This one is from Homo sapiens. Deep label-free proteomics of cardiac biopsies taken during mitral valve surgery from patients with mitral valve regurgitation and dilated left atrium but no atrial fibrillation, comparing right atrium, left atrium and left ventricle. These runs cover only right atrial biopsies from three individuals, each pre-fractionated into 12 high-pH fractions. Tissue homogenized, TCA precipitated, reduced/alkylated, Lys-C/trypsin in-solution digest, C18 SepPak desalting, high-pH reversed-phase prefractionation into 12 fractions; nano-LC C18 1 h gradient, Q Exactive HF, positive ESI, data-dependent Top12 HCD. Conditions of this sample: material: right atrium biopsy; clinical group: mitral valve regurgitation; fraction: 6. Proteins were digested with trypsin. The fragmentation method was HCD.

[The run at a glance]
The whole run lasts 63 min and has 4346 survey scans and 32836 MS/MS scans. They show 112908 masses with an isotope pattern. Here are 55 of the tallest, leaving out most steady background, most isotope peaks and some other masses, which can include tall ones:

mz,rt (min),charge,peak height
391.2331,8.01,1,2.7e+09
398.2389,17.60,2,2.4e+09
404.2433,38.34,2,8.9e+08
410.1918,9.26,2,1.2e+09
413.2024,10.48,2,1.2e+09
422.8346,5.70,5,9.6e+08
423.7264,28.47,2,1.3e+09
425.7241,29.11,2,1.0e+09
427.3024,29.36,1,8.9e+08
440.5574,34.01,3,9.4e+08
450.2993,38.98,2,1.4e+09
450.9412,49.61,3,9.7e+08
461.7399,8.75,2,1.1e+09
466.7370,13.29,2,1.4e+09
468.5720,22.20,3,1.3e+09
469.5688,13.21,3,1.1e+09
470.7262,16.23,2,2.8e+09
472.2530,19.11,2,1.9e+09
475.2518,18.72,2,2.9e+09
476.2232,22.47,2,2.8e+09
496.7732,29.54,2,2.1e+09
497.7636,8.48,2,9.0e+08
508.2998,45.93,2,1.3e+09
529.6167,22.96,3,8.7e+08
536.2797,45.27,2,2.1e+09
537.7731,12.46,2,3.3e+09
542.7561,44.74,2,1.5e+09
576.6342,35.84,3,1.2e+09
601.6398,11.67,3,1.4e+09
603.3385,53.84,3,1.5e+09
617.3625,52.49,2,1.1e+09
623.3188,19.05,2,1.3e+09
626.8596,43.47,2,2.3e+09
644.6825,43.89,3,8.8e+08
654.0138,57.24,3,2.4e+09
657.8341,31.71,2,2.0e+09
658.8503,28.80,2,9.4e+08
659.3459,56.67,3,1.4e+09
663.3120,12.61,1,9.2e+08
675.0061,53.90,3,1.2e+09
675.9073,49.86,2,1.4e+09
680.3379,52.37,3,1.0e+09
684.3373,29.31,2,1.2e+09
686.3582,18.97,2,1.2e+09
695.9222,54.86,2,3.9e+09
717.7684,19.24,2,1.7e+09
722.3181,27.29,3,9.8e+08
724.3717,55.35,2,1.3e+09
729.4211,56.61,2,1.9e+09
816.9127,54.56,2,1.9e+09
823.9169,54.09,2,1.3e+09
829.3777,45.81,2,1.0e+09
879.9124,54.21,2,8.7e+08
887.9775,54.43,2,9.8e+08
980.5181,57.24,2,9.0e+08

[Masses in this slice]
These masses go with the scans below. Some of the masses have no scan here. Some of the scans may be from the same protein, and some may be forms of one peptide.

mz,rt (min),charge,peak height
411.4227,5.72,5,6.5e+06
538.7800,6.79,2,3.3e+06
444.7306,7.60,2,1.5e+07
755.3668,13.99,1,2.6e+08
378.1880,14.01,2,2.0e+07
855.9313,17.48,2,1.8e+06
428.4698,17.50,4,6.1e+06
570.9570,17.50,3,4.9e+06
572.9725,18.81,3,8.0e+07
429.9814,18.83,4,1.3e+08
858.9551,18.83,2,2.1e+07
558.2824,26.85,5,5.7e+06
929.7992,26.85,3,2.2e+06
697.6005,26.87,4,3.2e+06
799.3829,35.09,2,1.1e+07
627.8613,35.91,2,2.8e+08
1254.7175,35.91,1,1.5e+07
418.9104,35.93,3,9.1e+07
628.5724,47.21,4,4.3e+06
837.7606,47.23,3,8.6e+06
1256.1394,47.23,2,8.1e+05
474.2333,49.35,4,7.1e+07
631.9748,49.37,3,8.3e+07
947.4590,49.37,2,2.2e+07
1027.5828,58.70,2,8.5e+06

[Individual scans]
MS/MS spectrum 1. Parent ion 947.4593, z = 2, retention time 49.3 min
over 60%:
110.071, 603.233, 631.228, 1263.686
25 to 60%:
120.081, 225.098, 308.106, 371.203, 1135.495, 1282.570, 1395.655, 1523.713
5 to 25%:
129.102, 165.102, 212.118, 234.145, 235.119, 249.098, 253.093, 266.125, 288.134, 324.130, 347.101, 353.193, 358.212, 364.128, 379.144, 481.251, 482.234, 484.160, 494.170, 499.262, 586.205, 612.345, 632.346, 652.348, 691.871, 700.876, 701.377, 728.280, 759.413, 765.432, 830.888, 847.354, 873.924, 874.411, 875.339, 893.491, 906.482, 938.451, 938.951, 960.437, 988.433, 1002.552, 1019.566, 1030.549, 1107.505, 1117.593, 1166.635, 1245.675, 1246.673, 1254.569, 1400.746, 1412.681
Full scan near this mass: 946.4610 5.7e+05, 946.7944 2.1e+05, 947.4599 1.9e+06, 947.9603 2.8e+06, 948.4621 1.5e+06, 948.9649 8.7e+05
Peak labels: 234.145 [y2+], 371.203 [y3+], 499.262 [y4+], 612.345 [y5+], 759.413 [y6+], 906.482 [y7+], 1019.566 [y8+], 1166.635 [y9+], 1263.686 [y10+], 632.346 [y10++], 1400.746 [y11+], 700.876 [y11++], 873.924 [y14++], 308.106 [b2+], 379.144 [b3+], 494.170 [b4+], 631.228 [b5+], 728.280 [b6+], 988.433 [b8+], 1135.495 [b9+], 1282.570 [b10+], 1395.655 [b11+], 1523.713 [b12+], 830.888 [b13++], 874.411 [b14++], 129.102 [y1-H2O+], 353.193 [y3-H2O+], 481.251 [y4-H2O+], 482.234 [y4-NH3+], 1245.675 [y10-H2O+], 691.871 [y11-H2O++], 603.233 [a5+], 960.437 [a8+], 1107.505 [a9+], 1254.569 [a10+], 938.451 [parent-H2O++], 938.951 [parent-NH3++], 225.098 [internal HS], 235.119 [internal HP], 253.093 [internal DH], 266.125 [internal QH], 324.130 [internal ADH], 347.101 [internal C(cam)AD], 358.212 [internal PFL], 484.160 [internal C(cam)ADH], 652.348 [internal PFLFF], 765.432 [internal PFLFFI], 110.071 [H immonium], 120.081 [F immonium], 701.377 [y11++ M+1], 1246.673 [y10-H2O+ M+1]
Likeliest peptide: FC(cam)ADHPFLFFIQHSK
Match probability: 0.99
Protein: Serpin B6 (SERPINB6, P35237)

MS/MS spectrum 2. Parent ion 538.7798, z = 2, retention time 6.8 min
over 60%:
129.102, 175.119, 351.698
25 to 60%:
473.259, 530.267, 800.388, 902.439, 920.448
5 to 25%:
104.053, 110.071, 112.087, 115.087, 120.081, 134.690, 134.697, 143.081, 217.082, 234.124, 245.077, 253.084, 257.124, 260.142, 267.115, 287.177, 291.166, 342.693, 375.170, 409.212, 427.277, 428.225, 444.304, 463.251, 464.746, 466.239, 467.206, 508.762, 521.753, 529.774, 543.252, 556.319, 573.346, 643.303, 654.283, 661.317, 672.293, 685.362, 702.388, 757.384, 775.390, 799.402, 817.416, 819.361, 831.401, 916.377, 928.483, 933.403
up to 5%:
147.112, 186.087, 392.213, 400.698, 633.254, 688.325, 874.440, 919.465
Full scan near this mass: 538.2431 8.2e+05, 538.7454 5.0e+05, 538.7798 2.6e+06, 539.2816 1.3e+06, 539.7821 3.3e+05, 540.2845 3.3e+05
Peak labels: 175.119 [y1+], 444.304 [y3+], 573.346 [y4+], 287.177 [y4++], 702.388 [y5+], 351.698 [y5++], 817.416 [y6+], 409.212 [y6++], 473.259 [y7++], 260.142 [b2+], 375.170 [b3+], 633.254 [b5+], 902.439 [b7+], 427.277 [y3-NH3+], 556.319 [y4-NH3+], 685.362 [y5-NH3+], 342.693 [y5-H2O++], 799.402 [y6-H2O+], 800.388 [y6-NH3+], 400.698 [y6-NH3++], 928.483 [y7-NH3+], 464.746 [y7-NH3++], 874.440 [a7+], 529.774 [parent-H2O++], 530.267 [parent-NH3++], 217.082 [internal DE-CO], 245.077 [internal DE], 104.053 [M immonium], 112.087 [R-NH3 immonium]
Likeliest peptide: MKDEELRR
Match probability: 0.99
Protein: Septin-5 (SEPTIN5, Q99719)

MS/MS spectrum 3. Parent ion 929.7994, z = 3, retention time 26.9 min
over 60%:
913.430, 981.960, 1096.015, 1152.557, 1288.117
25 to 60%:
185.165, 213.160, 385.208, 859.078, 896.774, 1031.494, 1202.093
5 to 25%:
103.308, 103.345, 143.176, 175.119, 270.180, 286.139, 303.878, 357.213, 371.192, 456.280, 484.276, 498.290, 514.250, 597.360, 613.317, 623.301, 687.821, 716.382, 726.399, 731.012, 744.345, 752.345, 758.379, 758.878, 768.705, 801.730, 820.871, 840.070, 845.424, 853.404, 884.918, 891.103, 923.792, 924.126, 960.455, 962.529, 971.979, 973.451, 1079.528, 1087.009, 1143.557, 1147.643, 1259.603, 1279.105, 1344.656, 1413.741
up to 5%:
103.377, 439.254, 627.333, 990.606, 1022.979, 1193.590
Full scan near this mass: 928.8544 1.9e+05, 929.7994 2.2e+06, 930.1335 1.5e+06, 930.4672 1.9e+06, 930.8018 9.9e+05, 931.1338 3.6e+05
Peak labels: 175.119 [y1+], 716.382 [y6+], 845.424 [y7+], 960.455 [y8+], 623.301 [y10++], 687.821 [y11++], 752.345 [y12++], 820.871 [y13++], 884.918 [y14++], 913.430 [y15++], 981.960 [y16++], 1031.494 [y17++], 1096.015 [y18++], 1152.557 [y19++], 1202.093 [y20++], 1259.603 [y21++], 840.070 [y21+++], 1288.117 [y22++], 859.078 [y22+++], 1344.656 [y23++], 896.774 [y23+++], 213.160 [b2+], 270.180 [b3+], 385.208 [b4+], 484.276 [b5+], 597.360 [b6+], 726.399 [b7+], 962.529 [b9+], 1147.643 [b11+], 1413.741 [b13+], 971.979 [b17++], 973.451 [y16-NH3++], 1022.979 [y17-NH3++], 1087.009 [y18-H2O++], 1143.557 [y19-H2O++], 1279.105 [y22-H2O++], 185.165 [a2+], 357.213 [a4+], 456.280 [a5+], 923.792 [parent-H2O+++], 924.126 [parent-NH3+++], 286.139 [internal LGD]
Likeliest peptide: VLGDVIEVHGKHEERQ(deam)DEHGFISR
Match probability: 0.90
Protein: Alpha-crystallin B chain (CRYAB, P02511)

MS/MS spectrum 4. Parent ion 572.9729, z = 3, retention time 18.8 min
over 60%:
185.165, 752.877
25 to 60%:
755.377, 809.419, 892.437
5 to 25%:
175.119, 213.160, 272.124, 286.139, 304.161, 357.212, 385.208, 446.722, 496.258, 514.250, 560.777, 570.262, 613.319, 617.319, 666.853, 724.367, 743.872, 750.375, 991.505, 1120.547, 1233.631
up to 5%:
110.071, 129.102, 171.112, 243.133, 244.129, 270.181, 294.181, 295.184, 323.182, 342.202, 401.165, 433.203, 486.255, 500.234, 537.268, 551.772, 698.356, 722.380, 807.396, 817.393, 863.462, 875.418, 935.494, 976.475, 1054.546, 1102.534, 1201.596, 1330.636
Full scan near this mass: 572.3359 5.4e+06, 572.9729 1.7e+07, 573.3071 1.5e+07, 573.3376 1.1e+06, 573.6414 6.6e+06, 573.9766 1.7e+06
Against scan 3, the neutral mass is about 1070.48 Da lighter. Recurring here: that scan's b2+, b3+, b4+ and y1+. Moved by the same mass, divided by the ion's charge: scan 3's y16++ to 446.722 (y7++ here), y17++ to 496.258 (y8++ here), y18++ to 560.777 (y9++ here), y19++ to 617.319 (y10++ here), y20++ to 666.853 (y11++ here).
Peak labels: 175.119 [y1+], 304.161 [y2+], 433.203 [y3+], 570.262 [y4+], 698.356 [y5+], 755.377 [y6+], 892.437 [y7+], 446.722 [y7++], 991.505 [y8+], 496.258 [y8++], 1120.547 [y9+], 560.777 [y9++], 1233.631 [y10+], 617.319 [y10++], 666.853 [y11++], 724.367 [y12++], 752.877 [y13++], 809.419 [y14++], 213.160 [b2+], 270.181 [b3+], 385.208 [b4+], 875.418 [y7-NH3+], 1102.534 [y9-H2O+], 551.772 [y9-H2O++], 743.872 [y13-H2O++], 185.165 [a2+], 357.212 [a4+], 171.112 [internal LG], 243.133 [internal IE], 272.124 [internal GDV], 286.139 [internal LGD], 323.182 [internal HGK], 342.202 [internal VIE], 110.071 [H immonium]
Likeliest peptide: VLGDVIEVHGKHEER
Match probability: 0.99
Protein: Alpha-crystallin B chain (CRYAB, P02511)

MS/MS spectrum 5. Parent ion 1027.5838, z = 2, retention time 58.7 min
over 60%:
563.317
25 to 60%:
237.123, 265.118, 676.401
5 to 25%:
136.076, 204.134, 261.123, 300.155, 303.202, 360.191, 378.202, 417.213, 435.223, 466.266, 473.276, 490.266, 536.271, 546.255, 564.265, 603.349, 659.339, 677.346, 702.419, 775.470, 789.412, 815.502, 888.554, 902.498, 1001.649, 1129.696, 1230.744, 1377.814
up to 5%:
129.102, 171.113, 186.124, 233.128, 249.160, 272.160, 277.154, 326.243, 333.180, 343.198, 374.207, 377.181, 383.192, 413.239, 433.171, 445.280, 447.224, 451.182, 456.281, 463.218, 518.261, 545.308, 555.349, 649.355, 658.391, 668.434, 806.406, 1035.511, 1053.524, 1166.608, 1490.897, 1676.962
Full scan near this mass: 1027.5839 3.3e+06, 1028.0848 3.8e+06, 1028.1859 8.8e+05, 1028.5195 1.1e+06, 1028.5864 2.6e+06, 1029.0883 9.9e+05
Peak labels: 204.134 [y2+], 303.202 [y3+], 466.266 [y4+], 563.317 [y5+], 676.401 [y6+], 775.470 [y7+], 888.554 [y8+], 1129.696 [y10+], 1230.744 [y11+], 1377.814 [y12+], 1490.897 [y13+], 1676.962 [y15+], 265.118 [b2+], 378.202 [b3+], 435.223 [b4+], 564.265 [b5+], 677.346 [b6+], 1053.524 [b9+], 1166.608 [b10+], 129.102 [y1-H2O+], 186.124 [y2-H2O+], 360.191 [b3-H2O+], 417.213 [b4-H2O+], 546.255 [b5-H2O+], 659.339 [b6-H2O+], 806.406 [b7-H2O+], 1035.511 [b9-H2O+], 237.123 [a2+], 536.271 [a5+], 649.355 [a6+], 171.113 [internal IG], 233.128 [internal PY-CO], 249.160 [internal YI-CO], 261.123 [internal PY], 277.154 [internal YI], 300.155 [internal IGE], 326.243 [internal ILV], 343.198 [internal TQI], 374.207 [internal LPY], 377.181 [internal FTQ], 413.239 [internal IGEI], 447.224 [internal GEIF], 456.281 [internal TQIL], 463.218 [internal YIGE], 473.276 [internal VLPY], 490.266 [internal IFTQ], 136.076 [Y immonium]
Likeliest peptide: TYIGEIFTQILVLPYVGK
Match probability: 0.99
Protein: Serpin B6 (SERPINB6, P35237)

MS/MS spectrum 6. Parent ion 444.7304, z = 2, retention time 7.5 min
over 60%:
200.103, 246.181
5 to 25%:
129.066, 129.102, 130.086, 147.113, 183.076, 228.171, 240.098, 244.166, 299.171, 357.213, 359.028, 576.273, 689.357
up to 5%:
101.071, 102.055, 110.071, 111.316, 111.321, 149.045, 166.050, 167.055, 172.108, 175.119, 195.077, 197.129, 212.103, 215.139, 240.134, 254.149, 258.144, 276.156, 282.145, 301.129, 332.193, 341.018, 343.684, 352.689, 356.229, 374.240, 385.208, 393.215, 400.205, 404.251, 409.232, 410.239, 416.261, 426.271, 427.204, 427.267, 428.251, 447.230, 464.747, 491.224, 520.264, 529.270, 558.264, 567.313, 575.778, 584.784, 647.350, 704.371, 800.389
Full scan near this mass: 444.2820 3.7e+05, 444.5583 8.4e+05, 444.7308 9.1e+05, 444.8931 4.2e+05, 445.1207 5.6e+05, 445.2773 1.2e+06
Peak labels: 175.119 [y1+], 447.230 [y4+], 576.273 [y5+], 689.357 [y6+], 200.103 [b2+], 558.264 [y5-H2O+], 183.076 [b2-NH3+], 101.071 [a1+], 172.108 [a2+], 385.208 [internal ALEA], 102.055 [E immonium]
Likeliest peptide: QALEASNR
Match probability: 0.40
Other contenders: AQLENASR, probability 0.25
More than one peptide fits the precursor and some of the fragments.

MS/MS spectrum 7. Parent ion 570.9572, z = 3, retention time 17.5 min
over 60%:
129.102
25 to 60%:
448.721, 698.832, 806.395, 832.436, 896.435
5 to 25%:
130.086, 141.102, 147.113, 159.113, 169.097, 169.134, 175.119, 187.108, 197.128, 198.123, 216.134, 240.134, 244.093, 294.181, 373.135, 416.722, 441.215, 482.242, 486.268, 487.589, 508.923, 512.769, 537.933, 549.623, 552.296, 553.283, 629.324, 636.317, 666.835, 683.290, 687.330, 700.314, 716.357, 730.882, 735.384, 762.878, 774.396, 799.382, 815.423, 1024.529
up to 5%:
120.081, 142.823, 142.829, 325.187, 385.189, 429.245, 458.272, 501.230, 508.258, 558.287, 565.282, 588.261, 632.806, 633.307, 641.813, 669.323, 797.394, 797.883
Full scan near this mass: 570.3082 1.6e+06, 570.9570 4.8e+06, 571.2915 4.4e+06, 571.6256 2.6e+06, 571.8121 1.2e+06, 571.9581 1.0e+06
Peak labels: 147.113 [y1+], 294.181 [y2+], 441.215 [y3+], 700.314 [y5+], 799.382 [y6+], 896.435 [y7+], 448.721 [y7++], 1024.529 [y8+], 512.769 [y8++], 641.813 [y10++], 698.832 [y11++], 762.878 [y12++], 508.923 [y12+++], 806.395 [y13++], 537.933 [y13+++], 187.108 [b2+], 429.245 [b4+], 558.287 [b5+], 687.330 [b6+], 815.423 [b7+], 129.102 [y1-H2O+], 130.086 [y1-NH3+], 508.258 [y4-CH4SO+], 636.317 [y5-CH4SO+], 683.290 [y5-NH3+], 735.384 [y6-CH4SO+], 832.436 [y7-CH4SO+], 416.722 [y7-CH4SO++], 632.806 [y10-H2O++], 666.835 [y11-CH4SO++], 730.882 [y12-CH4SO++], 774.396 [y13-CH4SO++], 797.394 [y13-H2O++], 797.883 [y13-NH3++], 169.097 [b2-H2O+], 669.323 [b6-H2O+], 159.113 [a2+], 549.623 [parent-CH4SO+++], 565.282 [parent-NH3+++], 169.134 [internal PV-CO], 197.128 [internal PV], 198.123 [internal SK-H2O], 216.134 [internal SK], 244.093 [internal NE], 325.187 [internal PVQ], 373.135 [internal NEE], 501.230 [internal KNEE], 120.081 [F immonium], 633.307 [y10-H2O++ M+1]
Likeliest peptide: VSKNEEKPVQMM(ox)FK
Match probability: 0.90
Other contenders: VSKNEEKPVQM(ox)MFK, probability 0.10
Same sequence; the site is what is uncertain.
Protein: Serpin B6 (SERPINB6, P35237)

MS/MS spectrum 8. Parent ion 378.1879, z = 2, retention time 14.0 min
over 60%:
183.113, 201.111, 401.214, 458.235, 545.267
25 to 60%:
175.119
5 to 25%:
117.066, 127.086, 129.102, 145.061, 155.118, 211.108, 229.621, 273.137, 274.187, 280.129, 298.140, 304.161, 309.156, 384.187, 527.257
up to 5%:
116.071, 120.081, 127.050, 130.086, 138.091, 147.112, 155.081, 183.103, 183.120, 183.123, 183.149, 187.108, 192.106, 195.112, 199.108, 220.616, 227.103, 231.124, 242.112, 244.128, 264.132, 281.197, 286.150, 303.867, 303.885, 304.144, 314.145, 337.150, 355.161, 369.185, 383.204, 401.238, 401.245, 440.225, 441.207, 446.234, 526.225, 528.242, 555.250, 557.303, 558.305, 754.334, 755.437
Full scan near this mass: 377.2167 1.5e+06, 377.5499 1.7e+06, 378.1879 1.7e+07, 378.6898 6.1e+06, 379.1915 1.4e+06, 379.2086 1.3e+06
Peak labels: 175.119 [y1+], 304.161 [y2+], 401.214 [y3+], 458.235 [y4+], 229.621 [y4++], 545.267 [y5+], 273.137 [y5++], 211.108 [b2+], 298.140 [b3+], 355.161 [b4+], 286.150 [y2-H2O+], 383.204 [y3-H2O+], 384.187 [y3-NH3+], 440.225 [y4-H2O+], 441.207 [y4-NH3+], 220.616 [y4-H2O++], 527.257 [y5-H2O+], 528.242 [y5-NH3+], 264.132 [y5-H2O++], 280.129 [b3-H2O+], 337.150 [b4-H2O+], 183.113 [a2+], 369.185 [parent-H2O++], 117.066 [internal SG-CO], 127.050 [internal SG-H2O], 127.086 [internal GP-CO], 145.061 [internal SG], 155.081 [internal GP], 187.108 [internal VS], 199.108 [internal PE-CO], 227.103 [internal PE], 242.112 [internal SGP], 244.128 [internal VSG]
Likeliest peptide: (pyro)-QVSGPER
Match probability: 0.99
Protein: Alpha-crystallin B chain (CRYAB, P02511)

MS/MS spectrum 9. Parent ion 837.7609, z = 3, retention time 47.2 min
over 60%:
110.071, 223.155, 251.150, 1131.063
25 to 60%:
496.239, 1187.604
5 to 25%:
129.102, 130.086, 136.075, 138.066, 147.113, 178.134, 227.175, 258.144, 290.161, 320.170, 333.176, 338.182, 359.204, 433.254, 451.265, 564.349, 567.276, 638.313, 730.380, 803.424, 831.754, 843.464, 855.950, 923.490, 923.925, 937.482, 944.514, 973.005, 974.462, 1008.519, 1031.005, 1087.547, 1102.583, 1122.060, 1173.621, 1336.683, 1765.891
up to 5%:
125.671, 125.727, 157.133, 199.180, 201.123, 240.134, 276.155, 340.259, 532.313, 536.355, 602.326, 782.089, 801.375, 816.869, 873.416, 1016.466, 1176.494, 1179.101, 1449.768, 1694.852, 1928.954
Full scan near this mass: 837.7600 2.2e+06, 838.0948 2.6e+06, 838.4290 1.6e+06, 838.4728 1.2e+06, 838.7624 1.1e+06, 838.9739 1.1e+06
Peak labels: 147.113 [y1+], 276.155 [y2+], 333.176 [y3+], 496.239 [y4+], 567.276 [y5+], 638.313 [y6+], 801.375 [y7+], 1016.466 [y9+], 1176.494 [y10+], 816.869 [y14++], 873.416 [y15++], 974.462 [y17++], 1031.005 [y18++], 1087.547 [y19++], 1131.063 [y20++], 1187.604 [y21++], 251.150 [b2+], 338.182 [b3+], 451.265 [b4+], 564.349 [b5+], 855.950 [b15++], 937.482 [b16++], 973.005 [b17++], 1008.519 [b18++], 129.102 [y1-H2O+], 130.086 [y1-NH3+], 258.144 [y2-H2O+], 1122.060 [y20-H2O++], 1179.101 [y21-NH3++], 320.170 [b3-H2O+], 433.254 [b4-H2O+], 223.155 [a2+], 536.355 [a5+], 831.754 [parent-H2O+++], 201.123 [internal LS], 110.071 [H immonium], 136.075 [Y immonium]
Likeliest peptide: HLSLLTTLSNRVC(cam)SQYAAYGEK
Match probability: 0.99
Protein: Vitamin D-binding protein (GC, P02774)
Probable co-eluting peptide: LLIYAASTLQSGVPSR, charge 2, m/z 838.47; its peaks: 227.175 [b2+], 340.259 [b3+], 359.204 [y3+], 602.326 [y6+], 730.380 [y7+], 843.464 [y8+], 944.514 [y9+], 1102.583 [y11+], 1173.621 [y12+], 1336.683 [y13+], 1449.768 [y14+]

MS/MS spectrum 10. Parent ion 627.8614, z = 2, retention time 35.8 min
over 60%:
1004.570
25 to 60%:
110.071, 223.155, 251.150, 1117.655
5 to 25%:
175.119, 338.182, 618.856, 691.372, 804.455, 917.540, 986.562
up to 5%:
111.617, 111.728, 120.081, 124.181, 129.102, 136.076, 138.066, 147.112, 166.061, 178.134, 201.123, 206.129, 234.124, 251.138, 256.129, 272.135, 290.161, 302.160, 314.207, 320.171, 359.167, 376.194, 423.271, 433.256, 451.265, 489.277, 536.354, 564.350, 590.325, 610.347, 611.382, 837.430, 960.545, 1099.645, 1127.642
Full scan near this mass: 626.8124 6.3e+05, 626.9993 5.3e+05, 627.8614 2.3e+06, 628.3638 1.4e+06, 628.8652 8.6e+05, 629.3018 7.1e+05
Relative to scan 9, this peptide measures about 1256.55 Da lighter. The peaks in common include scan 9's b2+, b3+, b4+ and b5+.
Peak labels: 175.119 [y1+], 376.194 [y3+], 489.277 [y4+], 590.325 [y5+], 691.372 [y6+], 804.455 [y7+], 917.540 [y8+], 1004.570 [y9+], 1117.655 [y10+], 251.150 [b2+], 338.182 [b3+], 451.265 [b4+], 564.350 [b5+], 272.135 [y2-NH3+], 359.167 [y3-NH3+], 986.562 [y9-H2O+], 1099.645 [y10-H2O+], 320.171 [b3-H2O+], 433.256 [b4-H2O+], 223.155 [a2+], 423.271 [a4+], 536.354 [a5+], 618.856 [parent-H2O++], 201.123 [internal LS], 314.207 [internal LSL], 110.071 [H immonium]
Likeliest peptide: HLSLLTTLSNR
Match probability: 0.99
Protein: Vitamin D-binding protein (GC, P02774)

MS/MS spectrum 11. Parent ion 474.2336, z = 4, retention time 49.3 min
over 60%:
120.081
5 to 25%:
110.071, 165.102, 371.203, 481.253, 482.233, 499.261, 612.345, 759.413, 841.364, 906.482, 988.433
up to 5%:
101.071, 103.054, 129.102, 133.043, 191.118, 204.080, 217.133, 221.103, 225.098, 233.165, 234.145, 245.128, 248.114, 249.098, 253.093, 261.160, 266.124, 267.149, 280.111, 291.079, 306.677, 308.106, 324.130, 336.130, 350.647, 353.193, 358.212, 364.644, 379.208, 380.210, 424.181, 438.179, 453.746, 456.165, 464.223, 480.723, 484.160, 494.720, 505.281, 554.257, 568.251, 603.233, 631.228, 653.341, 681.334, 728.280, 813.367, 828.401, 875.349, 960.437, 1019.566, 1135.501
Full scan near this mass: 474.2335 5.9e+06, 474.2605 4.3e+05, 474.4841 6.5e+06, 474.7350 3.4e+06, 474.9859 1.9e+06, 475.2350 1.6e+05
The same neutral mass as scan 1, at another charge and at about the same time. Shared peaks include that scan's b9+, y2+, y3+, y4+, y5+, y6+, y7+ and y8+.
Peak labels: 234.145 [y2+], 371.203 [y3+], 499.261 [y4+], 612.345 [y5+], 306.677 [y5++], 759.413 [y6+], 380.210 [y6++], 906.482 [y7+], 453.746 [y7++], 1019.566 [y8+], 308.106 [b2+], 631.228 [b5+], 728.280 [b6+], 364.644 [b6++], 875.349 [b7+], 438.179 [b7++], 988.433 [b8+], 494.720 [b8++], 1135.501 [b9+], 568.251 [b9++], 554.257 [b13+++], 129.102 [y1-H2O+], 353.193 [y3-H2O+], 481.253 [y4-H2O+], 482.233 [y4-NH3+], 280.111 [a2+], 603.233 [a5+], 960.437 [a8+], 217.133 [internal PF-CO], 225.098 [internal HS], 233.165 [internal FL-CO], 245.128 [internal PF], 253.093 [internal DH], 261.160 [internal FL], 266.124 [internal QH], 324.130 [internal ADH], 358.212 [internal PFL], 379.208 [internal IQH], 484.160 [internal C(cam)ADH], 505.281 [internal PFLF], 101.071 [Q immonium], 110.071 [H immonium], 120.081 [F immonium], 133.043 [C(cam) immonium]
Likeliest peptide: FC(cam)ADHPFLFFIQHSK
Match probability: 0.99
Protein: Serpin B6 (SERPINB6, P35237)

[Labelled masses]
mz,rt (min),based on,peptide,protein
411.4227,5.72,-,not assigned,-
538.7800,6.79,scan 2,MKDEELRR,SEPTIN5
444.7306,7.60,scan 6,QALEASNR (only a guess),-
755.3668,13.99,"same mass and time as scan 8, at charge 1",(pyro)-QVSGPER,CRYAB
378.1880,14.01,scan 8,(pyro)-QVSGPER,CRYAB
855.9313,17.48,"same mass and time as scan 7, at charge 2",VSKNEEKPVQMM(ox)FK (site uncertain),SERPINB6
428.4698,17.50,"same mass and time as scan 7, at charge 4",VSKNEEKPVQMM(ox)FK (site uncertain),SERPINB6
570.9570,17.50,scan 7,VSKNEEKPVQMM(ox)FK (site uncertain),SERPINB6
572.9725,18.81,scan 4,VLGDVIEVHGKHEER,CRYAB
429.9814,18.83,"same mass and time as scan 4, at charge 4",VLGDVIEVHGKHEER,CRYAB
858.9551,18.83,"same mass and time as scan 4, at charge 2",VLGDVIEVHGKHEER,CRYAB
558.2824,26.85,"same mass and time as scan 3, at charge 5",VLGDVIEVHGKHEERQ(deam)DEHGFISR,CRYAB
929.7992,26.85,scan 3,VLGDVIEVHGKHEERQ(deam)DEHGFISR,CRYAB
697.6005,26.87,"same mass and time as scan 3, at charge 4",VLGDVIEVHGKHEERQ(deam)DEHGFISR,CRYAB
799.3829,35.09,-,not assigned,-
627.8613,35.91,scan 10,HLSLLTTLSNR,GC
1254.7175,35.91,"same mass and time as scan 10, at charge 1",HLSLLTTLSNR,GC
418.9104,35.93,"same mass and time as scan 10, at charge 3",HLSLLTTLSNR,GC
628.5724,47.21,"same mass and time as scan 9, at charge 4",HLSLLTTLSNRVC(cam)SQYAAYGEK,GC
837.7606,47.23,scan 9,HLSLLTTLSNRVC(cam)SQYAAYGEK,GC
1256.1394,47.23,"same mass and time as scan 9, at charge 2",HLSLLTTLSNRVC(cam)SQYAAYGEK,GC
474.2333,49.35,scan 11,FC(cam)ADHPFLFFIQHSK,SERPINB6
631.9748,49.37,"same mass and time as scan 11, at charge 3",FC(cam)ADHPFLFFIQHSK,SERPINB6
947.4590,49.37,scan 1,FC(cam)ADHPFLFFIQHSK,SERPINB6
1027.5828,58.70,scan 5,TYIGEIFTQILVLPYVGK,SERPINB6

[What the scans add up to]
- Scans 1, 5, 7 and 11: 3 peptides of Serpin B6 (SERPINB6, P35237). These scans cover residues 189-202, 209-226 and 349-363 of its 376 residues.
- Scans 3, 4 and 8: 3 peptides of Alpha-crystallin B chain (CRYAB, P02511). These scans cover residues 93-116 and 151-157 of its 175 residues.
- Scans 9 and 10: 2 peptides of Vitamin D-binding protein (GC, P02774). These scans cover residues 208-229 of its 474 residues.